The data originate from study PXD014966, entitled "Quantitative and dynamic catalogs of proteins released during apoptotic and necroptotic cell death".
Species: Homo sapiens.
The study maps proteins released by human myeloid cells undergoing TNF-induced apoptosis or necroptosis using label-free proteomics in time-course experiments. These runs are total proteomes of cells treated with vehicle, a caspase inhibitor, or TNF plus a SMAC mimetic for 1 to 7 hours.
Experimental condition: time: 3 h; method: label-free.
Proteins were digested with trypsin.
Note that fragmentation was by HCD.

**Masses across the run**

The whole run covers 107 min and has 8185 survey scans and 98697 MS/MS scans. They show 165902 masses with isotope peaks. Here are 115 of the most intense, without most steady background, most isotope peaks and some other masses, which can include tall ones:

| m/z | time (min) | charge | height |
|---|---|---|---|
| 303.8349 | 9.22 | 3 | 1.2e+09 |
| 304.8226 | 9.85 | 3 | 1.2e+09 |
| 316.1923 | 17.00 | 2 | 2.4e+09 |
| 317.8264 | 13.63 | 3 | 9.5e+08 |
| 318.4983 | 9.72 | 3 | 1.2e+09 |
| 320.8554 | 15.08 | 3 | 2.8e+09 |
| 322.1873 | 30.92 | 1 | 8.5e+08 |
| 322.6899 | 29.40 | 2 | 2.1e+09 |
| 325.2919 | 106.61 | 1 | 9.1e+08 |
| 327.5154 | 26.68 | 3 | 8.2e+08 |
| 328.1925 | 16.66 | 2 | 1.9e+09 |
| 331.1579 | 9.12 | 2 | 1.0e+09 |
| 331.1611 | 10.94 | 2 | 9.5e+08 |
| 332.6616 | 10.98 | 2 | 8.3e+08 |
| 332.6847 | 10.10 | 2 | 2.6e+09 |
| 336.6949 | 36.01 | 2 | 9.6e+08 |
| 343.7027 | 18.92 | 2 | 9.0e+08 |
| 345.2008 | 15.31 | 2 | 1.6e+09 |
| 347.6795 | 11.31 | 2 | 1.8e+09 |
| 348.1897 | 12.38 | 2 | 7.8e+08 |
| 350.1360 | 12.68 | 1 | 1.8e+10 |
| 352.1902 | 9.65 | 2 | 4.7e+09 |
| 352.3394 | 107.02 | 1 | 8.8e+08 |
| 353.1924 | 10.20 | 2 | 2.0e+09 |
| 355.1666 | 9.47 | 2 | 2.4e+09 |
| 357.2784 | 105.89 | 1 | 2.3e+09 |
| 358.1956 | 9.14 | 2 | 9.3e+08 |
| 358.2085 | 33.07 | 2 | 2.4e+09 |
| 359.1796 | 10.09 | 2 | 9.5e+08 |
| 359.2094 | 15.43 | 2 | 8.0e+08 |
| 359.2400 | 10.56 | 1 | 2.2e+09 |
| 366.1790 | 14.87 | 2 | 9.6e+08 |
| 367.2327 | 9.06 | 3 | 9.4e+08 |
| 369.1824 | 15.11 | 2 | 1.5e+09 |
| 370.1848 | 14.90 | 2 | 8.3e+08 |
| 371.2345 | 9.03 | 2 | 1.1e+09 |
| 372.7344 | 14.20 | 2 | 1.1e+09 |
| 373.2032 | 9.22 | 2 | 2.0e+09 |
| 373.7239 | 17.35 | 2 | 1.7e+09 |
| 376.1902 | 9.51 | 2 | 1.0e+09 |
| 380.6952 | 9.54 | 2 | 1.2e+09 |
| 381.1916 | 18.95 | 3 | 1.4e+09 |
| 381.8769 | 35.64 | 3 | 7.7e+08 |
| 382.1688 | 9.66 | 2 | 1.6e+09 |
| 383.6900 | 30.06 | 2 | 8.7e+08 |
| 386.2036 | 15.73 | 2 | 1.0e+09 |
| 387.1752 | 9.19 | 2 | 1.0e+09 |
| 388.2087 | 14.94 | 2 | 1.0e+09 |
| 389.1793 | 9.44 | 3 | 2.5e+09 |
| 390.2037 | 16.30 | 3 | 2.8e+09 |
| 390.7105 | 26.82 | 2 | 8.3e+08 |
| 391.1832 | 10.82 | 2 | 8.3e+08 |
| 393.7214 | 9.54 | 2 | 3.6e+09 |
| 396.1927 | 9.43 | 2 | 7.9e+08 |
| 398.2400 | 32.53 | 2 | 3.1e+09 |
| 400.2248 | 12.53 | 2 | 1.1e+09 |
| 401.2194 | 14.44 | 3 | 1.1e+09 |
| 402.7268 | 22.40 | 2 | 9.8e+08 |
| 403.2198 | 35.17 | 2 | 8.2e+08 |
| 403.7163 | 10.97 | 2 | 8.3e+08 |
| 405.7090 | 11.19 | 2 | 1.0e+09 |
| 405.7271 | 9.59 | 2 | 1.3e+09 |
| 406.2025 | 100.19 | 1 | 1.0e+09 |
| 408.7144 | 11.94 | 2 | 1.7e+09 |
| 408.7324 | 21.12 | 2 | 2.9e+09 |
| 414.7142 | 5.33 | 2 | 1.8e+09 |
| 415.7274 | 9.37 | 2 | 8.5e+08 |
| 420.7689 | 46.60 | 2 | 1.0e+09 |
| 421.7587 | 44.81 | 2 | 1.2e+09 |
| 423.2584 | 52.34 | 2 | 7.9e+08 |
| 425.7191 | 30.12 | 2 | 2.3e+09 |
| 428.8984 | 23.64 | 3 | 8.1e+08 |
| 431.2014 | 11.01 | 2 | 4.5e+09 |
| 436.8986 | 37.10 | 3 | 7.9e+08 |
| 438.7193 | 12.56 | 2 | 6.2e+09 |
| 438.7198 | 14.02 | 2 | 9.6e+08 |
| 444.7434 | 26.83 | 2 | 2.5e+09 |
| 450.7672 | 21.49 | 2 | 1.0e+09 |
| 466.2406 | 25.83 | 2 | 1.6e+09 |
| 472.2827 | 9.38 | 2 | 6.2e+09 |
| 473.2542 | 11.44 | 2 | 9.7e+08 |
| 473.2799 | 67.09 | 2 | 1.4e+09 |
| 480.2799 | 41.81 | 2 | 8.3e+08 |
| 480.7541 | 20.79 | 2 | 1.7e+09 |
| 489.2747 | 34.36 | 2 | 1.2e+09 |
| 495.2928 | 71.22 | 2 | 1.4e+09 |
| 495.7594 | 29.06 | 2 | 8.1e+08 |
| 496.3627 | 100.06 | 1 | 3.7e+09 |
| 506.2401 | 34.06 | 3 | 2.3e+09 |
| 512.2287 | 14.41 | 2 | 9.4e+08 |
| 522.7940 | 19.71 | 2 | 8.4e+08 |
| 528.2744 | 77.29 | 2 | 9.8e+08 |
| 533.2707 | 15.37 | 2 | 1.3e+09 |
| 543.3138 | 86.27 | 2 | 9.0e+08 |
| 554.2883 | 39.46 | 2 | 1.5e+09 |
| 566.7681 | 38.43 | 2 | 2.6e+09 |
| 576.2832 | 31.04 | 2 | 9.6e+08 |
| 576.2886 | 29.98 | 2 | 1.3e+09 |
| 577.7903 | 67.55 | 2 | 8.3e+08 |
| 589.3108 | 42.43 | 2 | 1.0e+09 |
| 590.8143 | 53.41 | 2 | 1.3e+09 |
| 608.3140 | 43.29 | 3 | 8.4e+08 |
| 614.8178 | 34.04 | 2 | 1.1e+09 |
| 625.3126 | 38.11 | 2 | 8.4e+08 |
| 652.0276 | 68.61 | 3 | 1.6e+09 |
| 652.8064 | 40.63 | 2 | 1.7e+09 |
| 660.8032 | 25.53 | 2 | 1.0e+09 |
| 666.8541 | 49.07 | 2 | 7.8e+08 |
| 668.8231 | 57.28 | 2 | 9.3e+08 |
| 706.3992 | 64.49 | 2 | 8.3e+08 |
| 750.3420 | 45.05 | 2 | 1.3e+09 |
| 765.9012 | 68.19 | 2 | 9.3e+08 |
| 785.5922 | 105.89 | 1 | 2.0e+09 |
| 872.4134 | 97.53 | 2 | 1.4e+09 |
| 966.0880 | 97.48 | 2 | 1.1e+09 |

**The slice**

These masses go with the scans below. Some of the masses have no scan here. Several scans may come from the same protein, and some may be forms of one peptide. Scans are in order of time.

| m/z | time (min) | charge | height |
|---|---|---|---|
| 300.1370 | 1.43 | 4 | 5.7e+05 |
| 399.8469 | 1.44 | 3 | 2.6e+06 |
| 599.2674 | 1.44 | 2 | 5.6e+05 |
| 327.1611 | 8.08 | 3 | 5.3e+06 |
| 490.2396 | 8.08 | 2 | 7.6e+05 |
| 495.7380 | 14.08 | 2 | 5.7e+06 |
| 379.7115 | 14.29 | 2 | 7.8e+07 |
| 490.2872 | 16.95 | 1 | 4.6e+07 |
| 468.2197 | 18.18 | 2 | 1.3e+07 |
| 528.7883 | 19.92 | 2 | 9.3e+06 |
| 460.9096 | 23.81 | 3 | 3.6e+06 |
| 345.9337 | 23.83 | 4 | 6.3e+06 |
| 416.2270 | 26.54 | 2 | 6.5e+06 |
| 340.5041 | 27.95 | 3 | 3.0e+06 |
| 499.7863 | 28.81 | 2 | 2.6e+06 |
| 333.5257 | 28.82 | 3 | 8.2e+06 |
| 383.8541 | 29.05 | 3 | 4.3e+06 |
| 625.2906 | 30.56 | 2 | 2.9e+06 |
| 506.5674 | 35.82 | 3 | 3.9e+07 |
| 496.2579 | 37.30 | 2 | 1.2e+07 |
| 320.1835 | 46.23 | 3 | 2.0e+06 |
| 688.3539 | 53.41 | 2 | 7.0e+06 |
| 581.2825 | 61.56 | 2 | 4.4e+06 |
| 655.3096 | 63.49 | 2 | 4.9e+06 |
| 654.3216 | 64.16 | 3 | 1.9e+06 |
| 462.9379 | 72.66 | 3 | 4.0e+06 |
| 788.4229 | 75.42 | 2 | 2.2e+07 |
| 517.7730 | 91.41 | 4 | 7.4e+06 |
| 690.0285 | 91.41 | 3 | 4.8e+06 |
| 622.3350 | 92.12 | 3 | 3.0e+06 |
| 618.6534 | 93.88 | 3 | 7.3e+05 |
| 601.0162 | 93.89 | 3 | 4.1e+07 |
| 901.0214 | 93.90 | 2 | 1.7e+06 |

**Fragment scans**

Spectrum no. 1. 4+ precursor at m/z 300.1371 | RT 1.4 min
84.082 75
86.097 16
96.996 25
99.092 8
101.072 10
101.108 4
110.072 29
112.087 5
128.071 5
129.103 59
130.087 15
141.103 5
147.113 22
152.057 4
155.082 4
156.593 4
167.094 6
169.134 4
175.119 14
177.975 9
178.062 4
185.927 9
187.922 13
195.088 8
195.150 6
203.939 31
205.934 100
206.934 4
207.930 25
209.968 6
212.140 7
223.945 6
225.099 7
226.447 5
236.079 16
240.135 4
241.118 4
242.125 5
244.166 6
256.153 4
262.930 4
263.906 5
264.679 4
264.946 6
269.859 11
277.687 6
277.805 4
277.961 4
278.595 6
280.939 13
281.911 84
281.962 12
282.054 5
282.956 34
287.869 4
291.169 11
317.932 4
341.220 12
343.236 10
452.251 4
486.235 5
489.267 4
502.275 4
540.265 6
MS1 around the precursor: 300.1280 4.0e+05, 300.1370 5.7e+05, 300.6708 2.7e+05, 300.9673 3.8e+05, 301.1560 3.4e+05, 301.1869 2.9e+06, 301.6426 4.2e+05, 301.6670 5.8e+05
Annotated peaks: 110.072: immonium H | 112.087: immonium R-NH3 | 156.593: y2++ | 167.094: a2 | 175.119: y1 | 195.088: b2 | 226.447: y7+++ | 242.125: y5++ | 277.805: y9+++ | 540.265: y6
ID: GHDGPGHGGGGHR, 90%
Protein: Serine/threonine-protein phosphatase 1 regulatory subunit 10 (PPP1R10, Q96QC0)

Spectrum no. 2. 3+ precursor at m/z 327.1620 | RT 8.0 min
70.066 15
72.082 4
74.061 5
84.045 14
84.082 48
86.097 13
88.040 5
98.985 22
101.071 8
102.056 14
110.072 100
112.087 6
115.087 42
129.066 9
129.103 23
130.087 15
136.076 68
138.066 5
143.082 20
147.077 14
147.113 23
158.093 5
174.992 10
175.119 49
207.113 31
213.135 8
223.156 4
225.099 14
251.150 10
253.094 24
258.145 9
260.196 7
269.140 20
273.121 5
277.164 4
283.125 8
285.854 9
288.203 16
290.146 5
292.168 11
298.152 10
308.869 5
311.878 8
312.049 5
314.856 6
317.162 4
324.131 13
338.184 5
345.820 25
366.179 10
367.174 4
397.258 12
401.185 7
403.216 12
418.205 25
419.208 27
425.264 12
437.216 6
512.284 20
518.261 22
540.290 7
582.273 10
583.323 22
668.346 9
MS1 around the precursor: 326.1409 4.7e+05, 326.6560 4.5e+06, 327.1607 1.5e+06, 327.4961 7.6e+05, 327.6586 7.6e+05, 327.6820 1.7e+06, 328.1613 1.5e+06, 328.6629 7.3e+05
Annotated peaks: 84.045: immonium Q-NH3 | 86.097: immonium L/I | 88.040: immonium D | 101.071: immonium Q | 110.072: immonium H | 112.087: immonium R-NH3 | 147.077: a2 | 158.093: y1-NH3 | 175.119: y1 | 213.135: y3++ | 269.140: y6+++ | 288.203: y2 | 298.152: y7+++ | 366.179: int. DHL | 425.264: y3 | 540.290: y4 | 668.346: y5
ID: SSHQDHLR, 99%
Protein: Protein PAT1 homolog 1 (PATL1, Q86TB9)

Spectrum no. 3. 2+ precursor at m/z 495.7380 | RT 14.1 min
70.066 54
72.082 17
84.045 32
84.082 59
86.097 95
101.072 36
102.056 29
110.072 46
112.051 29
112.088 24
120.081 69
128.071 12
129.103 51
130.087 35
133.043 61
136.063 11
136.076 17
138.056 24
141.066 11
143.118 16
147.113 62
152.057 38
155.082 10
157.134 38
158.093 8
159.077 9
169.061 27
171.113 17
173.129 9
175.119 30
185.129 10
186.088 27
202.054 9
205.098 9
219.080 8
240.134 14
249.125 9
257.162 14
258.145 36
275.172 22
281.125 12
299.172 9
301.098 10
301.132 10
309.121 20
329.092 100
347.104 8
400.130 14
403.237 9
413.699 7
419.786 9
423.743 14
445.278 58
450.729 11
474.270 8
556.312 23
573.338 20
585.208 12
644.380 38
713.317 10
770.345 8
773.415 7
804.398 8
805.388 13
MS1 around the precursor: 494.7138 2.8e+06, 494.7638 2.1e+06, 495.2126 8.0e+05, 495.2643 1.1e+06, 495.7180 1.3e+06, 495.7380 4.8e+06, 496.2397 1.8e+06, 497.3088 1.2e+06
Annotated peaks: 84.045: immonium E-H2O | 84.082: immonium K-NH3 | 86.097: immonium L/I | 101.072: immonium Q | 102.056: a1 | 129.103: y1-H2O | 130.087: y1-NH3 | 133.043: immonium C(cam) | 147.113: y1 | 159.077: a2 | 169.061: b2-H2O | 257.162: y2-H2O | 258.145: y2-NH3 | 275.172: y2 | 299.172: int. QGL | 329.092: b3-H2O | 347.104: b3 | 400.130: b4-H2O | 445.278: y4 | 556.312: y5-NH3 | 573.338: y5 | 585.208: b6-H2O | 644.380: y6 | 804.398: y7
ID: EGC(+57.02)AQGLQK, 99%
Protein: Leukocyte antigen CD37 (CD37, P11049)

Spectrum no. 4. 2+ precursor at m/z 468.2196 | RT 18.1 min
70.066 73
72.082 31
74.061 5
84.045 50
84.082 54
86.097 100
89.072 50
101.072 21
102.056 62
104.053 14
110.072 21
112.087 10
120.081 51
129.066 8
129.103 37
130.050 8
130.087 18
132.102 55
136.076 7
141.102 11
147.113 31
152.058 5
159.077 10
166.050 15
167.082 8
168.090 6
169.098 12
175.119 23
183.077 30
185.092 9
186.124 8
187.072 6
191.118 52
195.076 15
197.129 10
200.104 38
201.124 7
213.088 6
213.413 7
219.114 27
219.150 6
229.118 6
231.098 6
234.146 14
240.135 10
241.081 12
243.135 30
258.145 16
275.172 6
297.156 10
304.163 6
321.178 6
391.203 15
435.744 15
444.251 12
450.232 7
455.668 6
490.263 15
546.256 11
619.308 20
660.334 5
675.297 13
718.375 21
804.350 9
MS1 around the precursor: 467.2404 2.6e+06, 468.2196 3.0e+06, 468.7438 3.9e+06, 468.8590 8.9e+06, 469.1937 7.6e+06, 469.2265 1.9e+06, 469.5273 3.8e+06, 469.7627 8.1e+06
Annotated peaks: 84.045: immonium E-H2O | 84.082: immonium K-NH3 | 86.097: immonium L/I | 102.056: immonium E | 132.102: y1 | 169.098: b2-NH3 | 186.124: b2 | 243.135: y2-H2O | 546.256: b6 | 675.297: b7 | 804.350: b8
ID: KGDSSAEEL, 55%
Protein: Large ribosomal subunit protein eL13 (RPL13, P26373), if the peptide is right

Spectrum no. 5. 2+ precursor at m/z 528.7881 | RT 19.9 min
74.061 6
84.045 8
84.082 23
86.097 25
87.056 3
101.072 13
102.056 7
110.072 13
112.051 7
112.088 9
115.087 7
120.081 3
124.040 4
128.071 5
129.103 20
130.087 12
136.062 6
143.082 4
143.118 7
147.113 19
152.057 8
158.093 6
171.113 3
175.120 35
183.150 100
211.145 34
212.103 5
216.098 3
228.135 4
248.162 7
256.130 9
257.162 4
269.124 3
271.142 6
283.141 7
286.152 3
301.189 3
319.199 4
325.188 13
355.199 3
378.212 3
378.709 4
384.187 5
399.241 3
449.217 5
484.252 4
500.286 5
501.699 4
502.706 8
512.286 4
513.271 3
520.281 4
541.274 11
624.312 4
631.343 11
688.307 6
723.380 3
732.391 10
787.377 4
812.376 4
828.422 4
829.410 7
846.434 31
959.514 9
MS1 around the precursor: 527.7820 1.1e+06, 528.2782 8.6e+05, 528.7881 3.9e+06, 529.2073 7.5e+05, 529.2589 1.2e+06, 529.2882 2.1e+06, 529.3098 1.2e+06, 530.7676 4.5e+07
Annotated peaks: 74.061: immonium T | 84.082: immonium K-NH3 | 86.097: immonium L/I | 87.056: immonium N | 129.103: y1-H2O | 130.087: y1-NH3 | 147.113: y1 | 183.150: a2 | 211.145: b2 | 212.103: int. PN | 216.098: int. NT | 228.135: int. LN | 248.162: y2 | 283.141: int. PNA | 301.189: y3-H2O | 319.199: y3 | 325.188: b3 | 384.187: int. TPNA | 512.286: y5-H2O | 513.271: y5-NH3 | 520.281: precursor-NH3++ | 631.343: y6 | 732.391: y7 | 828.422: y8-H2O | 829.410: y8-NH3 | 846.434: y8 | 959.514: y9
ID: PLNTTPNATK, 99%
Protein: Serine/threonine-protein phosphatase 1 regulatory subunit 10 (PPP1R10, Q96QC0)

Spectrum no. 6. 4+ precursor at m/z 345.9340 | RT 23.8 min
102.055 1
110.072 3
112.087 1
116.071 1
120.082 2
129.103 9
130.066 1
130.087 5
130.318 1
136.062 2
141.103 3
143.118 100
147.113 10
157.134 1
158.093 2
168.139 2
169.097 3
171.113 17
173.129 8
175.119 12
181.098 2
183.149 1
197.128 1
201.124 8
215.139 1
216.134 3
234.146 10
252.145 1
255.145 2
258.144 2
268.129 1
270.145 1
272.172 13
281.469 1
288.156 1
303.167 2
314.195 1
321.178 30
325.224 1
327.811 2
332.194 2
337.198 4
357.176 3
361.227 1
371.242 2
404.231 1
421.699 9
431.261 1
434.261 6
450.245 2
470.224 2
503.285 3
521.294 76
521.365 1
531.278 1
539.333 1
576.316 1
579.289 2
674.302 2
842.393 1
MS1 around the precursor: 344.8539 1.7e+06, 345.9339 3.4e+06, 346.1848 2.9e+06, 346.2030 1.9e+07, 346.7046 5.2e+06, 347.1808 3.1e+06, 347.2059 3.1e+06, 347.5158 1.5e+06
Annotated peaks: 110.072: immonium H | 112.087: immonium R-NH3 | 141.103: a2 | 158.093: y1-NH3 | 169.097: b2 | 175.119: y1 | 255.145: y2-NH3 | 272.172: y2 | 281.469: b8+++ | 371.242: y3 | 421.699: b8++ | 470.224: b9++ | 539.333: y5 | 842.393: b8
ID: PALGNHHDPAVPR, 85%
Protein: Amyloid beta A4 precursor protein-binding family B member 1-interacting protein (APBB1IP, Q7Z5R6)

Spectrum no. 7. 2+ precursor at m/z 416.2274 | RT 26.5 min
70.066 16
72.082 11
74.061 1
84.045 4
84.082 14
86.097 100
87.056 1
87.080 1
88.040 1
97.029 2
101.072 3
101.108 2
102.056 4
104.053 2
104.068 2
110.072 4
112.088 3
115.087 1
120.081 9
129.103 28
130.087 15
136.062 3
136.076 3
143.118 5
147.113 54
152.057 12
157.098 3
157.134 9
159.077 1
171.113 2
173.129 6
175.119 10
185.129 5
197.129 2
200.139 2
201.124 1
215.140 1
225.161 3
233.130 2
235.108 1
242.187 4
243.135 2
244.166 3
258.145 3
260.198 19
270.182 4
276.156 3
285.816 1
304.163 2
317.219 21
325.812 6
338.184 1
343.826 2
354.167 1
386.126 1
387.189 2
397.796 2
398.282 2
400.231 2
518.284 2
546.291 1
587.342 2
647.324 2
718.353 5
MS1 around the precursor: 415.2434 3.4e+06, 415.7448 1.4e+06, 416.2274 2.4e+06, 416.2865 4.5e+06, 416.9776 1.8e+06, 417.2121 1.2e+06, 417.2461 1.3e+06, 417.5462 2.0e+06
Annotated peaks: 84.045: immonium E-H2O | 84.082: immonium K-NH3 | 86.097: immonium L/I | 101.108: immonium K | 102.056: immonium E | 129.103: y1-H2O | 130.087: y1-NH3 | 147.113: y1 | 157.134: a2 | 185.129: b2 | 215.140: int. EL-CO | 243.135: int. EL | 258.145: y2-H2O | 276.156: y2 | 387.189: y3-H2O | 518.284: y4 | 647.324: y5
ID: LAELEEK, 70% / IAELEEK, 20% / LEALEEK, 5%
Protein: Protein PAT1 homolog 1 (PATL1, Q86TB9) (or a close relative)

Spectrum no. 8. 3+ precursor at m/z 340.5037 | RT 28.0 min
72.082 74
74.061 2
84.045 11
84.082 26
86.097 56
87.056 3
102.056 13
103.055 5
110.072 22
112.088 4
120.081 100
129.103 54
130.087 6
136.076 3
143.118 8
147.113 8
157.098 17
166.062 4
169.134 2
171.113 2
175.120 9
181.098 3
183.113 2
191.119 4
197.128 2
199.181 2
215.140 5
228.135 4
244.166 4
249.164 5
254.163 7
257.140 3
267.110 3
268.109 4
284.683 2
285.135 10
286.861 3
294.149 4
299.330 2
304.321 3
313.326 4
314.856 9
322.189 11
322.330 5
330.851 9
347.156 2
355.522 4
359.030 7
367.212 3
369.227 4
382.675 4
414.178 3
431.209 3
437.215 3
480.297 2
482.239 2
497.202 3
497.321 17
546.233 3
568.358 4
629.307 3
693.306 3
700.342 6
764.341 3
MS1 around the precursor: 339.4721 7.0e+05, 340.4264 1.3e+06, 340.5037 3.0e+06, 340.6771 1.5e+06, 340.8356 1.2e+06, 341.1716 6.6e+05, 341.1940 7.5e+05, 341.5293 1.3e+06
Annotated peaks: 72.082: immonium V | 74.061: y1++ | 84.082: immonium K-NH3 | 110.072: immonium H | 120.081: immonium F | 129.103: a2 | 130.087: y1-NH3 | 143.118: int. VA-CO | 147.113: y1 | 157.098: b2 | 171.113: int. VA | 228.135: int. GVA | 294.149: y2 | 347.156: y5++ | 367.212: y3-CH4SO | 382.675: y6++ | 414.178: y3-NH3 | 431.209: y3 | 482.239: y4-CH4SO | 546.233: y4 | 629.307: y5-CH4SO | 693.306: y5 | 700.342: y6-CH4SO | 764.341: y6
ID: VGVAFDHM(+15.99)K, 99%
Protein: Zinc phosphodiesterase ELAC protein 2 (ELAC2, Q9BQ52)

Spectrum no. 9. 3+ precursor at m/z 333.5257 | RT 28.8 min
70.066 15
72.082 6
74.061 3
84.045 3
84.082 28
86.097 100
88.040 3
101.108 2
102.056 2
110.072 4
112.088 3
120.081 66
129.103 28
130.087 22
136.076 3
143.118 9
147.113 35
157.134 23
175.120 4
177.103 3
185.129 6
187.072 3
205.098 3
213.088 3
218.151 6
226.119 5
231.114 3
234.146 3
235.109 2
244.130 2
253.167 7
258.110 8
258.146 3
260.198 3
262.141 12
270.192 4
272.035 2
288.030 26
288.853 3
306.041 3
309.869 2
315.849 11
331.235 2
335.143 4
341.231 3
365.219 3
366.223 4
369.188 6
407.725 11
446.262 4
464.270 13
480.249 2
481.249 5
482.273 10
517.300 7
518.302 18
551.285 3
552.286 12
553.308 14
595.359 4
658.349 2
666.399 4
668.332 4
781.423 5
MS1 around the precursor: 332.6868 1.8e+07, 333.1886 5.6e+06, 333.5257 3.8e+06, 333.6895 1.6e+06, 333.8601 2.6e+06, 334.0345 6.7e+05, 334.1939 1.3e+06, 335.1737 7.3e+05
Annotated peaks: 70.066: immonium P | 74.061: y1++ | 84.082: immonium K-NH3 | 86.097: immonium L/I | 88.040: immonium D | 101.108: immonium K | 112.088: immonium R-NH3 | 129.103: y1-H2O | 130.087: y1-NH3 | 147.113: y1 | 157.134: a2 | 185.129: b2 | 187.072: int. AD | 213.088: int. PD | 244.130: y2-H2O | 262.141: y2 | 270.192: int. LR | 341.231: b3 | 369.188: int. RPD | 407.725: y7++ | 446.262: y4 | 464.270: y8++ | 482.273: int. LRPD | 553.308: b5 | 658.349: y6 | 666.399: b6
ID: ALRPDLADK, 99%
Protein: 5'(3')-deoxyribonucleotidase, cytosolic type (NT5C, Q8TCD5)

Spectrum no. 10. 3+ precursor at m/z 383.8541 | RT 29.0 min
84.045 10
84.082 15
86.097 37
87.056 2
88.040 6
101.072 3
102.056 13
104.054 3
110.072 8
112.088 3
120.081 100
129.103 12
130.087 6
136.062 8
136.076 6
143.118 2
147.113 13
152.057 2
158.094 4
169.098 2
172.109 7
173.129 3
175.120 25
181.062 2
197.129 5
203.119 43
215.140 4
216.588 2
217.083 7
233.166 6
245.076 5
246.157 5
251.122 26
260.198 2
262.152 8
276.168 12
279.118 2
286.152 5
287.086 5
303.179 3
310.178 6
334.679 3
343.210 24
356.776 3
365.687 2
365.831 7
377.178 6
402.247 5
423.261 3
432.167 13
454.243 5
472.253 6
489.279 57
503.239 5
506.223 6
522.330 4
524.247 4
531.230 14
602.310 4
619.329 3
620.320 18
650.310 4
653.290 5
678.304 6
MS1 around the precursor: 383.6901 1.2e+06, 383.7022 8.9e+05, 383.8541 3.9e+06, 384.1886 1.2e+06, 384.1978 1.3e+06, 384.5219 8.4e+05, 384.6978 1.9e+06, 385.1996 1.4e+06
Annotated peaks: 84.045: immonium E-H2O | 88.040: immonium D | 102.056: immonium E | 112.088: immonium R-NH3 | 120.081: immonium F | 158.094: y1-NH3 | 172.109: y3++ | 175.120: y1 | 216.588: b3++ | 246.157: y2 | 343.210: y3 | 432.167: b3 | 454.243: y4-H2O | 472.253: y4 | 650.310: a5 | 678.304: b5
ID: C(+57.02)RDVFEPAR, 99%
Protein: ADP-ribosylhydrolase ARH3 (ADPRS, Q9NX46)

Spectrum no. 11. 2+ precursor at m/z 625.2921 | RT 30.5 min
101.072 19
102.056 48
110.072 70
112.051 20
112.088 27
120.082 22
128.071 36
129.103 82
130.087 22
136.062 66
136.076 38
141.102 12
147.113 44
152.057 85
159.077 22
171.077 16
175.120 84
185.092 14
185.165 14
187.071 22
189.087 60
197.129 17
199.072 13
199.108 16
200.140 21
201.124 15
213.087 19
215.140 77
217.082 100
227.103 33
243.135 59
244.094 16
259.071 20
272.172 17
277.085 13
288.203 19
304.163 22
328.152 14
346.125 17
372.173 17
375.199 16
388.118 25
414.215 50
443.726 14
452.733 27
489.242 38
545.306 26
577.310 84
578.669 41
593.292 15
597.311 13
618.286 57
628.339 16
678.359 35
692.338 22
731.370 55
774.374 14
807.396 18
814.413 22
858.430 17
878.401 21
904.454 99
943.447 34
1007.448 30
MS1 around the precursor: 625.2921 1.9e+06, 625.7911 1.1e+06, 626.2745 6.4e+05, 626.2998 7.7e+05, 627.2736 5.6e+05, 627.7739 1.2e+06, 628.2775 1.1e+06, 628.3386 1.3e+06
Annotated peaks: 102.056: immonium E | 112.088: immonium R-NH3 | 175.120: y1 | 215.140: a2 | 243.135: b2 | 304.163: y2 | 372.173: b3 | 375.199: y3 | 489.242: y4 | 593.292: precursor-CH4SO++ | 618.286: y5 | 731.370: y6 | 878.401: y7 | 943.447: y8-CH4SO | 1007.448: y8
ID: IEEM(+15.99)LENAER, 99%
Protein: Double-strand break repair protein MRE11 (MRE11, P49959)

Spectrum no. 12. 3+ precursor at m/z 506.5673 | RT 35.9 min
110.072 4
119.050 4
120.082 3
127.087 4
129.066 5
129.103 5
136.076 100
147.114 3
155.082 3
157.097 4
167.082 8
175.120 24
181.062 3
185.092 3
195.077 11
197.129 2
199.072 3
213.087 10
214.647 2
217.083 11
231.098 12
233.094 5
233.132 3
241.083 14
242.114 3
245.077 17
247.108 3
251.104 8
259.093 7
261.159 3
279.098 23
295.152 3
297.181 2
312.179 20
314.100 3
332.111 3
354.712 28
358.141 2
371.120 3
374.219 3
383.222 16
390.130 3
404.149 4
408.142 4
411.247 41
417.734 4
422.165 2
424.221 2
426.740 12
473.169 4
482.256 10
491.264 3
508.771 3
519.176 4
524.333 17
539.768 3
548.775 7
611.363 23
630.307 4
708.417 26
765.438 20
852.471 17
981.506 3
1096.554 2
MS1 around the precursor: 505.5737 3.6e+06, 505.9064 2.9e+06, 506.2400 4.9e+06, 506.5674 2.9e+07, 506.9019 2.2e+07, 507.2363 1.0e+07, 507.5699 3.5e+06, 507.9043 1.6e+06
Annotated peaks: 110.072: immonium H | 175.120: y1 | 213.087: b2-CH4SO | 295.152: y2-NH3 | 312.179: y2 | 417.734: y7-H2O++ | 426.740: y7++ | 482.256: y8-H2O++ | 491.264: y8++ | 539.768: y9-H2O++ | 548.775: y9++ | 852.471: y7 | 981.506: y8 | 1096.554: y9
ID: M(+15.99)ESGDEAAIERHR picked at isotope +1, 40%
Protein: Ribonuclease H2 subunit C (RNASEH2C, Q8TDP1), if the peptide is right

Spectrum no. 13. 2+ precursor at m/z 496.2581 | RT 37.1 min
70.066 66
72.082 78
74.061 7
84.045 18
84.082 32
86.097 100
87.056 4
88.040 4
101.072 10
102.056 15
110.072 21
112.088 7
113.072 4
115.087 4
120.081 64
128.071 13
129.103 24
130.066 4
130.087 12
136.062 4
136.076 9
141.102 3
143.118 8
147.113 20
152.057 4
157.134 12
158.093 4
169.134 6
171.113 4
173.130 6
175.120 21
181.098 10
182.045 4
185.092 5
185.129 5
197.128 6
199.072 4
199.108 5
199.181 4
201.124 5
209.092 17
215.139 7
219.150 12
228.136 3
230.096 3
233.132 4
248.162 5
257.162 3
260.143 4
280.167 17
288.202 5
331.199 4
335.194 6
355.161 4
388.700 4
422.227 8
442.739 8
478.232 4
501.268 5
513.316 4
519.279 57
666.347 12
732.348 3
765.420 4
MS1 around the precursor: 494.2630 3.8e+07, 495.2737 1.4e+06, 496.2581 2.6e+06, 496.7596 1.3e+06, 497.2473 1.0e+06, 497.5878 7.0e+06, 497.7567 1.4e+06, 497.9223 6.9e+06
Annotated peaks: 70.066: immonium P | 72.082: immonium V | 74.061: immonium T | 84.045: immonium E-H2O | 84.082: immonium K-NH3 | 102.056: a1 | 120.081: immonium F | 129.103: y1-H2O | 130.087: y1-NH3 | 147.113: y1 | 169.134: int. PV-CO | 185.092: int. PS | 197.128: int. PV | 199.108: a2 | 209.092: b2-H2O | 248.162: y2 | 260.143: y5++ | 335.194: y3 | 422.227: y4 | 501.268: y5-H2O | 519.279: y5 | 666.347: y6 | 765.420: y7
ID: EPVFPSSTK, 99%
Protein: DNA excision repair protein ERCC-6-like (ERCC6L, Q2NKX8)

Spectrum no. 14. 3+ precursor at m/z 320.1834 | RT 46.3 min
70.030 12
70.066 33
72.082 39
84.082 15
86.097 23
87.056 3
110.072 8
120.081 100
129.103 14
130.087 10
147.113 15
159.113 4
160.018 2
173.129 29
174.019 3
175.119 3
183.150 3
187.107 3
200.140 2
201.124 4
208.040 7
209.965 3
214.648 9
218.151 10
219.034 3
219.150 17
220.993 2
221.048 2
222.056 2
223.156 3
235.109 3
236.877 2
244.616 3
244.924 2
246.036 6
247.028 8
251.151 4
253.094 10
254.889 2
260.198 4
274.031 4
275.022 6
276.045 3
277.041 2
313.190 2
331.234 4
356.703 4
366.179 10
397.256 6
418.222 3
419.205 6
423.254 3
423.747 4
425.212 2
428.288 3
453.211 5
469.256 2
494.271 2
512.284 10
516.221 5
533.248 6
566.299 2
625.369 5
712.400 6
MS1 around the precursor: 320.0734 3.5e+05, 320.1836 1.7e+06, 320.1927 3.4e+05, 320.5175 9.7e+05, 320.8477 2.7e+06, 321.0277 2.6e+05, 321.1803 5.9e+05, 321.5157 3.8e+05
Annotated peaks: 72.082: immonium V | 84.082: immonium K-NH3 | 86.097: immonium L/I | 110.072: immonium H | 120.081: immonium F | 129.103: y1-H2O | 130.087: y1-NH3 | 147.113: y1 | 159.113: int. VS-CO | 173.129: int. SL-CO | 187.107: int. VS | 201.124: int. SL | 219.150: a2 | 223.156: int. HI-CO | 251.151: int. HI | 253.094: int. DH | 260.198: y2 | 313.190: y5++ | 356.703: y6++ | 366.179: int. LDH | 397.256: y3 | 453.211: int. SLDH | 494.271: y4-H2O | 512.284: y4 | 625.369: y5 | 712.400: y6
ID: FVSLDHIK, 99%
Protein: DNA excision repair protein ERCC-6-like (ERCC6L, Q2NKX8)

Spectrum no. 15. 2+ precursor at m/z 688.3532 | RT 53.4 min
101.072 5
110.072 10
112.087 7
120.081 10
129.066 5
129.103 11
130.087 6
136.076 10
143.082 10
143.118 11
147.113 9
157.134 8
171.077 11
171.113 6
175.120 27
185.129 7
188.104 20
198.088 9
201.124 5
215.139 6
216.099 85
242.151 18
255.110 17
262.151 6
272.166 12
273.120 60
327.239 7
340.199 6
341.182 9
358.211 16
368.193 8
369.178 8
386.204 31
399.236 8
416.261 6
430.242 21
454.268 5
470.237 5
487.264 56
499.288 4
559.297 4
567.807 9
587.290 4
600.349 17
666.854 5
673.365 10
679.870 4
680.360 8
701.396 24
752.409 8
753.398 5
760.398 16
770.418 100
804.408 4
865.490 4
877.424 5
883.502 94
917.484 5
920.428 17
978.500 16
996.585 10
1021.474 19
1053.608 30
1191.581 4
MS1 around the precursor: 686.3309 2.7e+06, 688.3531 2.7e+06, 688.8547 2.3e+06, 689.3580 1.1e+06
Annotated peaks: 112.087: immonium R-NH3 | 157.134: a2 | 175.120: y1 | 185.129: b2 | 242.151: b3 | 399.236: y4-NH3 | 416.261: y4 | 587.290: y12-H2O++ | 673.365: y7 | 760.398: y8 | 920.428: y9 | 1021.474: y10 | 1191.581: y12
ID: LAGLTC(+57.02)SGAEGLAR, 90%
Protein: Mitochondrial coenzyme A diphosphatase NUDT8 (NUDT8, Q8WV74)

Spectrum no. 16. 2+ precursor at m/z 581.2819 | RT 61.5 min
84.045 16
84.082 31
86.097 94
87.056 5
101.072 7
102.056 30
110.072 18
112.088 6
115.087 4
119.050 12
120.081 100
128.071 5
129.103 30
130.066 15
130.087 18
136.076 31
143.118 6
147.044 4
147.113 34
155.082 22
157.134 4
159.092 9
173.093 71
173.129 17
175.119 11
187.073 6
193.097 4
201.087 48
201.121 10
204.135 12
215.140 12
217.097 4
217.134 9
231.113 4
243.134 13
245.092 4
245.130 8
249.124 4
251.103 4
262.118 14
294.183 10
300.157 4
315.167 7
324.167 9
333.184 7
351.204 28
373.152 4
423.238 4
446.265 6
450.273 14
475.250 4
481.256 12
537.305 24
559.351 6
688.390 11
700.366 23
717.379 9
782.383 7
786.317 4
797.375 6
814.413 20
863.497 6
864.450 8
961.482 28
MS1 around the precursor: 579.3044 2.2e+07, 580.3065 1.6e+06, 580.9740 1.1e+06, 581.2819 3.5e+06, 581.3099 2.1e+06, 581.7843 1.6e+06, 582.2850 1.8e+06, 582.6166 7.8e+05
Annotated peaks: 84.045: immonium E-H2O | 84.082: immonium K-NH3 | 87.056: immonium N | 102.056: immonium E | 120.081: immonium F | 129.103: y1-H2O | 130.087: y1-NH3 | 136.076: immonium Y | 147.113: y1 | 173.093: a2 | 201.087: b2 | 251.103: int. YS | 262.118: int. FN | 294.183: y2 | 351.204: y3 | 450.273: y4 | 537.305: y5 | 700.366: y6 | 814.413: y7 | 961.482: y8
ID: AEFNYSVGFK, 99%
Protein: Amyloid beta A4 precursor protein-binding family B member 1-interacting protein (APBB1IP, Q7Z5R6)
Looks chimeric with: VSHVSTGGGASLELLEGK, 3+, precursor 580.98. Ions: 204.135: y2 | 324.167: b3 | 423.238: b4 | 446.265: y4 | 559.351: y5 | 688.390: y6 | 782.383: b9

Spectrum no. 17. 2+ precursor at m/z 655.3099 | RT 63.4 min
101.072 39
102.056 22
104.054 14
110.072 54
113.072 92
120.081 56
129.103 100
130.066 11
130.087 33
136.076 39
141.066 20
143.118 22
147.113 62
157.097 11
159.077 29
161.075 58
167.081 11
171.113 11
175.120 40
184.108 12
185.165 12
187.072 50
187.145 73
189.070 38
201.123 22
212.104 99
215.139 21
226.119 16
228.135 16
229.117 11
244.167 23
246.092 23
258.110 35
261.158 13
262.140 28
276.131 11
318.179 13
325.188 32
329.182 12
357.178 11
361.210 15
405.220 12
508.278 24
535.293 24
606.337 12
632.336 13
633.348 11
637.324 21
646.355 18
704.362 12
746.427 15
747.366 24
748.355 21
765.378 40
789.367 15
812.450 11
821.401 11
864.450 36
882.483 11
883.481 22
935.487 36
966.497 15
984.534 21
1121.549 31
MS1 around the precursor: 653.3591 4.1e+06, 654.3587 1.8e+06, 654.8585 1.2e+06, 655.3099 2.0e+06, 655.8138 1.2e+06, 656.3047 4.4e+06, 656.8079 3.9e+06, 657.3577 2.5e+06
Annotated peaks: 101.072: immonium Q | 102.056: immonium E | 104.054: immonium M | 120.081: immonium F | 129.103: y1-H2O | 130.087: y1-NH3 | 147.113: y1 | 161.075: a2 | 189.070: b2 | 246.092: b3 | 258.110: int. GEA | 262.140: y2 | 357.178: int. VQE | 361.210: y3 | 508.278: y4 | 637.324: y5 | 747.366: y6-H2O | 748.355: y6-NH3 | 765.378: y6 | 864.450: y7 | 935.487: y8 | 1121.549: y10
ID: GMGEAVQEFVDK, 99%
Protein: Double-strand break repair protein MRE11 (MRE11, P49959)

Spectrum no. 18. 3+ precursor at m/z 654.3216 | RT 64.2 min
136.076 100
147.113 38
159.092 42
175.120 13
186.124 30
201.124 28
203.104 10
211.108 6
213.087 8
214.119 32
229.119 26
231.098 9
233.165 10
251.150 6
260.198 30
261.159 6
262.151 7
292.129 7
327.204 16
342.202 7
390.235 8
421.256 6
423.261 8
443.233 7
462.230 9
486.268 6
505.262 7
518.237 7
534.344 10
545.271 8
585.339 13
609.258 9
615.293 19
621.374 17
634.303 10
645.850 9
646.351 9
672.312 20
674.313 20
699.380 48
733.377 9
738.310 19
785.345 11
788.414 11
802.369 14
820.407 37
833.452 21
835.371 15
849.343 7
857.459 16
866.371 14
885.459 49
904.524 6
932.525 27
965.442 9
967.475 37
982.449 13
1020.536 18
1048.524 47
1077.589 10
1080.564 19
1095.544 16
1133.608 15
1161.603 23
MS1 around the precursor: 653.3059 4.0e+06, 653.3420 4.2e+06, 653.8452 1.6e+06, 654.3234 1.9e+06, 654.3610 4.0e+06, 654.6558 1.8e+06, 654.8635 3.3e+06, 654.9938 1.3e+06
Annotated peaks: 136.076: immonium Y | 175.120: y1 | 262.151: y2 | 421.256: b4 | 462.230: y4 | 534.344: b5 | 545.271: y5-CH4SO | 609.258: y5 | 621.374: b6 | 674.313: y6-CH4SO | 738.310: y6 | 802.369: y7-CH4SO | 833.452: b8 | 849.343: y7-NH3 | 866.371: y7 | 904.524: a9 | 932.525: b9 | 1077.589: b10-H2O
ID: GILHLSPDVYQEM(+15.99)EASR, 99%
Protein: Double-stranded RNA-binding protein Staufen homolog 2 (STAU2, Q9NUL3)

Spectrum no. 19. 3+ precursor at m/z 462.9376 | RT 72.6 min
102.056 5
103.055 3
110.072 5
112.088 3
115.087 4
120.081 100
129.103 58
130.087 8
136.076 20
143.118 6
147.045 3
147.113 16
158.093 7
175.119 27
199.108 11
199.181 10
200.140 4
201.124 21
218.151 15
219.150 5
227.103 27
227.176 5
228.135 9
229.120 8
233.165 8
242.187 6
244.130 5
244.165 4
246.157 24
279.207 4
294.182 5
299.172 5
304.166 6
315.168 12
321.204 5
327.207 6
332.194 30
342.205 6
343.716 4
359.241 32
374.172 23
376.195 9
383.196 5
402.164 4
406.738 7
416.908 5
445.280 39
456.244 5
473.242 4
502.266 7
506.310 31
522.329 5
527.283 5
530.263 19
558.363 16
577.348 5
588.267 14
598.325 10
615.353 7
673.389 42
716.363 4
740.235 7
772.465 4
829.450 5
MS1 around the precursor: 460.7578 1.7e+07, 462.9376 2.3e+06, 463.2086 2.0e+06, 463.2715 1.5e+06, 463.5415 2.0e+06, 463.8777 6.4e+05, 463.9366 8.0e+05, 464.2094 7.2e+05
Annotated peaks: 102.056: immonium E | 120.081: immonium F | 129.103: y1-H2O | 130.087: y1-NH3 | 147.113: y1 | 199.108: int. PE-CO | 199.181: int. II-CO | 200.140: y2-H2O | 201.124: y2-NH3 | 218.151: y2 | 227.103: int. PE | 227.176: int. II | 228.135: int. IN | 229.120: int. DI | 242.187: b2 | 299.172: b5-H2O++ | 315.168: y3-NH3 | 332.194: y3 | 342.205: int. DII | 374.172: int. PEF | 445.280: y4 | 456.244: int. DIIN | 473.242: int. PEFV | 502.266: int. KPEF | 558.363: y5 | 588.267: int. PEFVD | 598.325: b5-NH3 | 615.353: b5 | 673.389: y6 | 772.465: y7 | 829.450: b7
ID: LKPEFVDIINAK, 99%
Protein: Triosephosphate isomerase (TPI1, P60174)

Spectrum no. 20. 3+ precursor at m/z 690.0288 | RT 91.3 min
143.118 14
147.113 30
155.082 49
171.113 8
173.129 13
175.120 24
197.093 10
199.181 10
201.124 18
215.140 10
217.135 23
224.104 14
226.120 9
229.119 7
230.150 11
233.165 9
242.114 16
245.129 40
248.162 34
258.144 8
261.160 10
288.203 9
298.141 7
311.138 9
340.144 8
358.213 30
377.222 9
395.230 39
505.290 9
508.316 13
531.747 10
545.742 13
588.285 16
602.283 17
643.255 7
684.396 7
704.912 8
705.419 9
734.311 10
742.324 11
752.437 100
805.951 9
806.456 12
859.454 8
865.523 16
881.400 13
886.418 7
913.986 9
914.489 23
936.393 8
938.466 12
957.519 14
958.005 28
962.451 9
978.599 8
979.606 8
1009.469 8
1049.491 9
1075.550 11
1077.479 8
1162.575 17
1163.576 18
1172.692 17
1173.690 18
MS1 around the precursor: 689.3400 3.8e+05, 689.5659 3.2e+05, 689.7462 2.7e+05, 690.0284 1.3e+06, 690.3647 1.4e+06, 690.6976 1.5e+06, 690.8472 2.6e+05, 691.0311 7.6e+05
Annotated peaks: 147.113: y1 | 155.082: b2 | 217.135: int. PF-CO | 224.104: b3-H2O | 230.150: y2-H2O | 233.165: int. FI-CO | 242.114: b3 | 245.129: int. PF | 248.162: y2 | 261.160: int. FI | 311.138: b4-H2O | 340.144: int. AMH | 358.213: int. IPF | 377.222: y3-H2O | 395.230: y3 | 508.316: y4 | 545.742: b11++ | 602.283: b12++ | 704.912: y12++ | 705.419: y12++ isotope | 752.437: y6 | 805.951: y14++ | 806.456: y14++ isotope | 865.523: y7 | 913.986: y16++ | 978.599: y8 | 979.606: y8 isotope | 1172.692: y10 | 1173.690: y10 isotope
ID: GPSSEAMHVGHLIPFIFTK, 99%
Protein: Tryptophan--tRNA ligase, cytoplasmic (WARS1, P23381)

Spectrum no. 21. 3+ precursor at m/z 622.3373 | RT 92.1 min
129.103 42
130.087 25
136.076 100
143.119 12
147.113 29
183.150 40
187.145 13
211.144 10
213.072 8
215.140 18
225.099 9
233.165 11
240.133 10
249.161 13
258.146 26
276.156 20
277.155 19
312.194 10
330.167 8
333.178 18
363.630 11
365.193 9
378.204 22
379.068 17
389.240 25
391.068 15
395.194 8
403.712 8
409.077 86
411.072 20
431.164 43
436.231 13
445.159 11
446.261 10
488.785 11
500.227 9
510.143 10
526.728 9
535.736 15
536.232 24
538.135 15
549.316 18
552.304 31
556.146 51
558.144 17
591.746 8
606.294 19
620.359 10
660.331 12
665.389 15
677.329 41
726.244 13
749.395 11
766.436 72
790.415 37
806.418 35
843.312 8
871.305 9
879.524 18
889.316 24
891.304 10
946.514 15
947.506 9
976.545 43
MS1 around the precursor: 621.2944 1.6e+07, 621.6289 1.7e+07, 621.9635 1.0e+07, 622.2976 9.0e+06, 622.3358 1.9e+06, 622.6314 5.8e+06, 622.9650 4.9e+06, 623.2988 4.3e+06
Annotated peaks: 129.103: y1-H2O | 130.087: y1-NH3 | 143.119: a2 | 147.113: y1 | 258.146: y2-H2O | 276.156: y2 | 330.167: y6-H2O++ | 333.178: y3 | 365.193: b3 | 403.712: b8++ | 436.231: b4 | 446.261: y4 | 549.316: b5 | 606.294: y5 | 620.359: b6 | 677.329: y6 | 749.395: b7 | 790.415: y7 | 806.418: b8 | 946.514: y9
ID: VAH(+57.02)ALAEGLGVIAC(+57.02)IGEK, 35% / (+57.02)-VAHALAEGLGVIAC(+57.02)IGEK, 35%
Positional isomers that this scan does not fully resolve.
Protein: Triosephosphate isomerase (TPI1, P60174), if the peptide is right

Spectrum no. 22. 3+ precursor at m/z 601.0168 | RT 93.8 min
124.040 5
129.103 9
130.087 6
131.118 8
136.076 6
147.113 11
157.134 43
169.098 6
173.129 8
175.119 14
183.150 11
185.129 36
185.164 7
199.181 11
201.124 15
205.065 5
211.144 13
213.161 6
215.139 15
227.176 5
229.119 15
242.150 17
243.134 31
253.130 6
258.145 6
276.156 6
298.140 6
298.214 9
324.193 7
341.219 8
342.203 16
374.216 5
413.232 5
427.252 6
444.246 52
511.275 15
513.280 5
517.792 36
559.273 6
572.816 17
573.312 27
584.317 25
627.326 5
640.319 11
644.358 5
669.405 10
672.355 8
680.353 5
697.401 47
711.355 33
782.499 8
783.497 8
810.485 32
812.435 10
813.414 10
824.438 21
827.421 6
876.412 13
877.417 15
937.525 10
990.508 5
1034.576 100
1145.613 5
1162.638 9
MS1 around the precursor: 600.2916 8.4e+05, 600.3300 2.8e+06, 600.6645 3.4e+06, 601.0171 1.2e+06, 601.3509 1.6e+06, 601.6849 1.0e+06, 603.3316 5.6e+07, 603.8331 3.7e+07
Annotated peaks: 157.134: a2 | 175.119: y1 | 183.150: int. PL-CO | 185.129: b2 | 185.164: int. VL-CO | 199.181: int. LI-CO | 201.124: int. EV-CO | 211.144: int. PL | 213.161: int. VL | 215.139: int. IE-CO | 227.176: int. LI | 229.119: int. EV | 242.150: int. LQ | 243.134: int. IE | 298.214: b3 | 324.193: int. IEV-H2O | 341.219: int. VLQ | 342.203: int. IEV | 374.216: y3 | 427.252: b4 | 511.275: y4 | 517.792: y9++ | 572.816: y10-H2O++ | 573.312: y10-NH3++ | 640.319: y5 | 711.355: y6 | 824.438: y7 | 937.525: y8 | 1034.576: y9 | 1145.613: y10-NH3 | 1162.638: y10
ID: ALIEVLQPLIAEHQAR, 99%
Protein: Tryptophan--tRNA ligase, cytoplasmic (WARS1, P23381)

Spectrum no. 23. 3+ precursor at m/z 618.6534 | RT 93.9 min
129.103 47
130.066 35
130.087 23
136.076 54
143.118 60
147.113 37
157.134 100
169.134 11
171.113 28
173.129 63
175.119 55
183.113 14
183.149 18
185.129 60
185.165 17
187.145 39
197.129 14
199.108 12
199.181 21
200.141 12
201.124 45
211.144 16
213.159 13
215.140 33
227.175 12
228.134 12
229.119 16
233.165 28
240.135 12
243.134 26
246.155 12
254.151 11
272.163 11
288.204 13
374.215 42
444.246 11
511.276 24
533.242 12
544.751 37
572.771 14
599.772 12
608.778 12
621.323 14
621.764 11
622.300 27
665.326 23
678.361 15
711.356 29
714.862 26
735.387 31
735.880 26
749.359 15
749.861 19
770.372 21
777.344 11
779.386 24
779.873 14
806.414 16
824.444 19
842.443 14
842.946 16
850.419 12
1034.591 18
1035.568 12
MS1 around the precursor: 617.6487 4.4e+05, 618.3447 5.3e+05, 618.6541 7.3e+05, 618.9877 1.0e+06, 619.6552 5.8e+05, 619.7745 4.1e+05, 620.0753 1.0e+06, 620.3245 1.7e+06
Against scan 22, this peptide measures about 52.91 Da heavier. The peaks in common include that scan's b2, y1, y3, y4, y6, y7 and y9.
Annotated peaks: 157.134: a2 | 175.119: y1 | 185.129: b2 | 246.155: y2 | 374.215: y3 | 511.276: y4 | 622.300: y5-H2O | 711.356: y6 | 770.372: y13-NH3++ | 824.444: y7 | 1034.591: y9
ID: ALIEVLQPLIAEHQAR, carrying an iron(III) ion in place of three protons (+52.911 Da) at an undetermined site, 90%
Protein: Tryptophan--tRNA ligase, cytoplasmic (WARS1, P23381)

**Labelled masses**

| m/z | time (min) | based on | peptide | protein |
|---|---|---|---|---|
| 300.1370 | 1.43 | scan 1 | GHDGPGHGGGGHR | PPP1R10 |
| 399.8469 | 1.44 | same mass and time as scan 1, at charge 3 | GHDGPGHGGGGHR | PPP1R10 |
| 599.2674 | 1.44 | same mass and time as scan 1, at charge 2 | GHDGPGHGGGGHR | PPP1R10 |
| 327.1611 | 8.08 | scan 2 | SSHQDHLR | PATL1 |
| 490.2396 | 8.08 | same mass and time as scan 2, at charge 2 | SSHQDHLR | PATL1 |
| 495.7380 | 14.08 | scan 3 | EGC(+57.02)AQGLQK | CD37 |
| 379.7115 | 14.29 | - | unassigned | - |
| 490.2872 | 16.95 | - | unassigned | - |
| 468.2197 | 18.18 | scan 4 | KGDSSAEEL (uncertain) | RPL13, if the peptide is right |
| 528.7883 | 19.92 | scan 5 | PLNTTPNATK | PPP1R10 |
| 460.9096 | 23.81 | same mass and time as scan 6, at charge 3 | PALGNHHDPAVPR | APBB1IP |
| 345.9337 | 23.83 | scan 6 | PALGNHHDPAVPR | APBB1IP |
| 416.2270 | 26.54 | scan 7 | LAELEEK (I or L uncertain) | PATL1 (or a close relative) |
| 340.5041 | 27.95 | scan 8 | VGVAFDHM(+15.99)K | ELAC2 |
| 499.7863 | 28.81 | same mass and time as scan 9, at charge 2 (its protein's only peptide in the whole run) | ALRPDLADK | NT5C (rests on one peptide) |
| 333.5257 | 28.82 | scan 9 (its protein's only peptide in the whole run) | ALRPDLADK | NT5C (rests on one peptide) |
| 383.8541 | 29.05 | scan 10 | C(+57.02)RDVFEPAR | ADPRS |
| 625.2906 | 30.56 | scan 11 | IEEM(+15.99)LENAER | MRE11 |
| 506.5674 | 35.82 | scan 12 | M(+15.99)ESGDEAAIERHR picked at isotope +1 (only a guess) | RNASEH2C, if the peptide is right |
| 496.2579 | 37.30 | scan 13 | EPVFPSSTK | ERCC6L |
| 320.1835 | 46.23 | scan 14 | FVSLDHIK | ERCC6L |
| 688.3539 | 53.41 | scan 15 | LAGLTC(+57.02)SGAEGLAR | NUDT8 |
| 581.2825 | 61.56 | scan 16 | AEFNYSVGFK | APBB1IP |
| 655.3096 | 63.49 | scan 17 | GMGEAVQEFVDK | MRE11 |
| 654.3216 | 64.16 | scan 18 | GILHLSPDVYQEM(+15.99)EASR | STAU2 |
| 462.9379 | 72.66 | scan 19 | LKPEFVDIINAK | TPI1 |
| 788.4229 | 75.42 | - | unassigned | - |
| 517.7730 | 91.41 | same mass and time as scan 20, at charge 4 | GPSSEAMHVGHLIPFIFTK | WARS1 |
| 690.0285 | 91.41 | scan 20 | GPSSEAMHVGHLIPFIFTK | WARS1 |
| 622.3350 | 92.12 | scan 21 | VAH(+57.02)ALAEGLGVIAC(+57.02)IGEK (only a guess) | TPI1, if the peptide is right |
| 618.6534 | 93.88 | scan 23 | ALIEVLQPLIAEHQAR plus an iron(III) ion in place of three protons (+52.911 Da), site not determined | WARS1 |
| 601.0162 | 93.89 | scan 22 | ALIEVLQPLIAEHQAR | WARS1 |
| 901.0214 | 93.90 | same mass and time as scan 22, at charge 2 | ALIEVLQPLIAEHQAR | WARS1 |

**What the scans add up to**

- Scans 1 and 5: 2 peptides of Serine/threonine-protein phosphatase 1 regulatory subunit 10 (PPP1R10, Q96QC0). These scans cover residues 265-274 and 882-894 of its 940 residues.
- Scans 2 and 7: 2 peptides of Protein PAT1 homolog 1 (PATL1, Q86TB9). These scans cover residues 53-59 and 390-397 of its 770 residues. 1 of the peptides could also come from a close relative.
- Scans 6 and 16: 2 peptides of Amyloid beta A4 precursor protein-binding family B member 1-interacting protein (APBB1IP, Q7Z5R6). These scans cover residues 41-50 and 495-507 of its 666 residues.
- Scans 11 and 17: 2 peptides of Double-strand break repair protein MRE11 (MRE11, P49959). These scans cover residues 340-349 and 453-464 of its 708 residues.
- Scans 13 and 14: 2 peptides of DNA excision repair protein ERCC-6-like (ERCC6L, Q2NKX8). These scans cover residues 384-391 and 733-741 of its 1250 residues.
- Scans 20, 22 and 23: 2 peptides of Tryptophan--tRNA ligase, cytoplasmic (WARS1, P23381). These scans cover residues 163-181 and 433-448 of its 471 residues.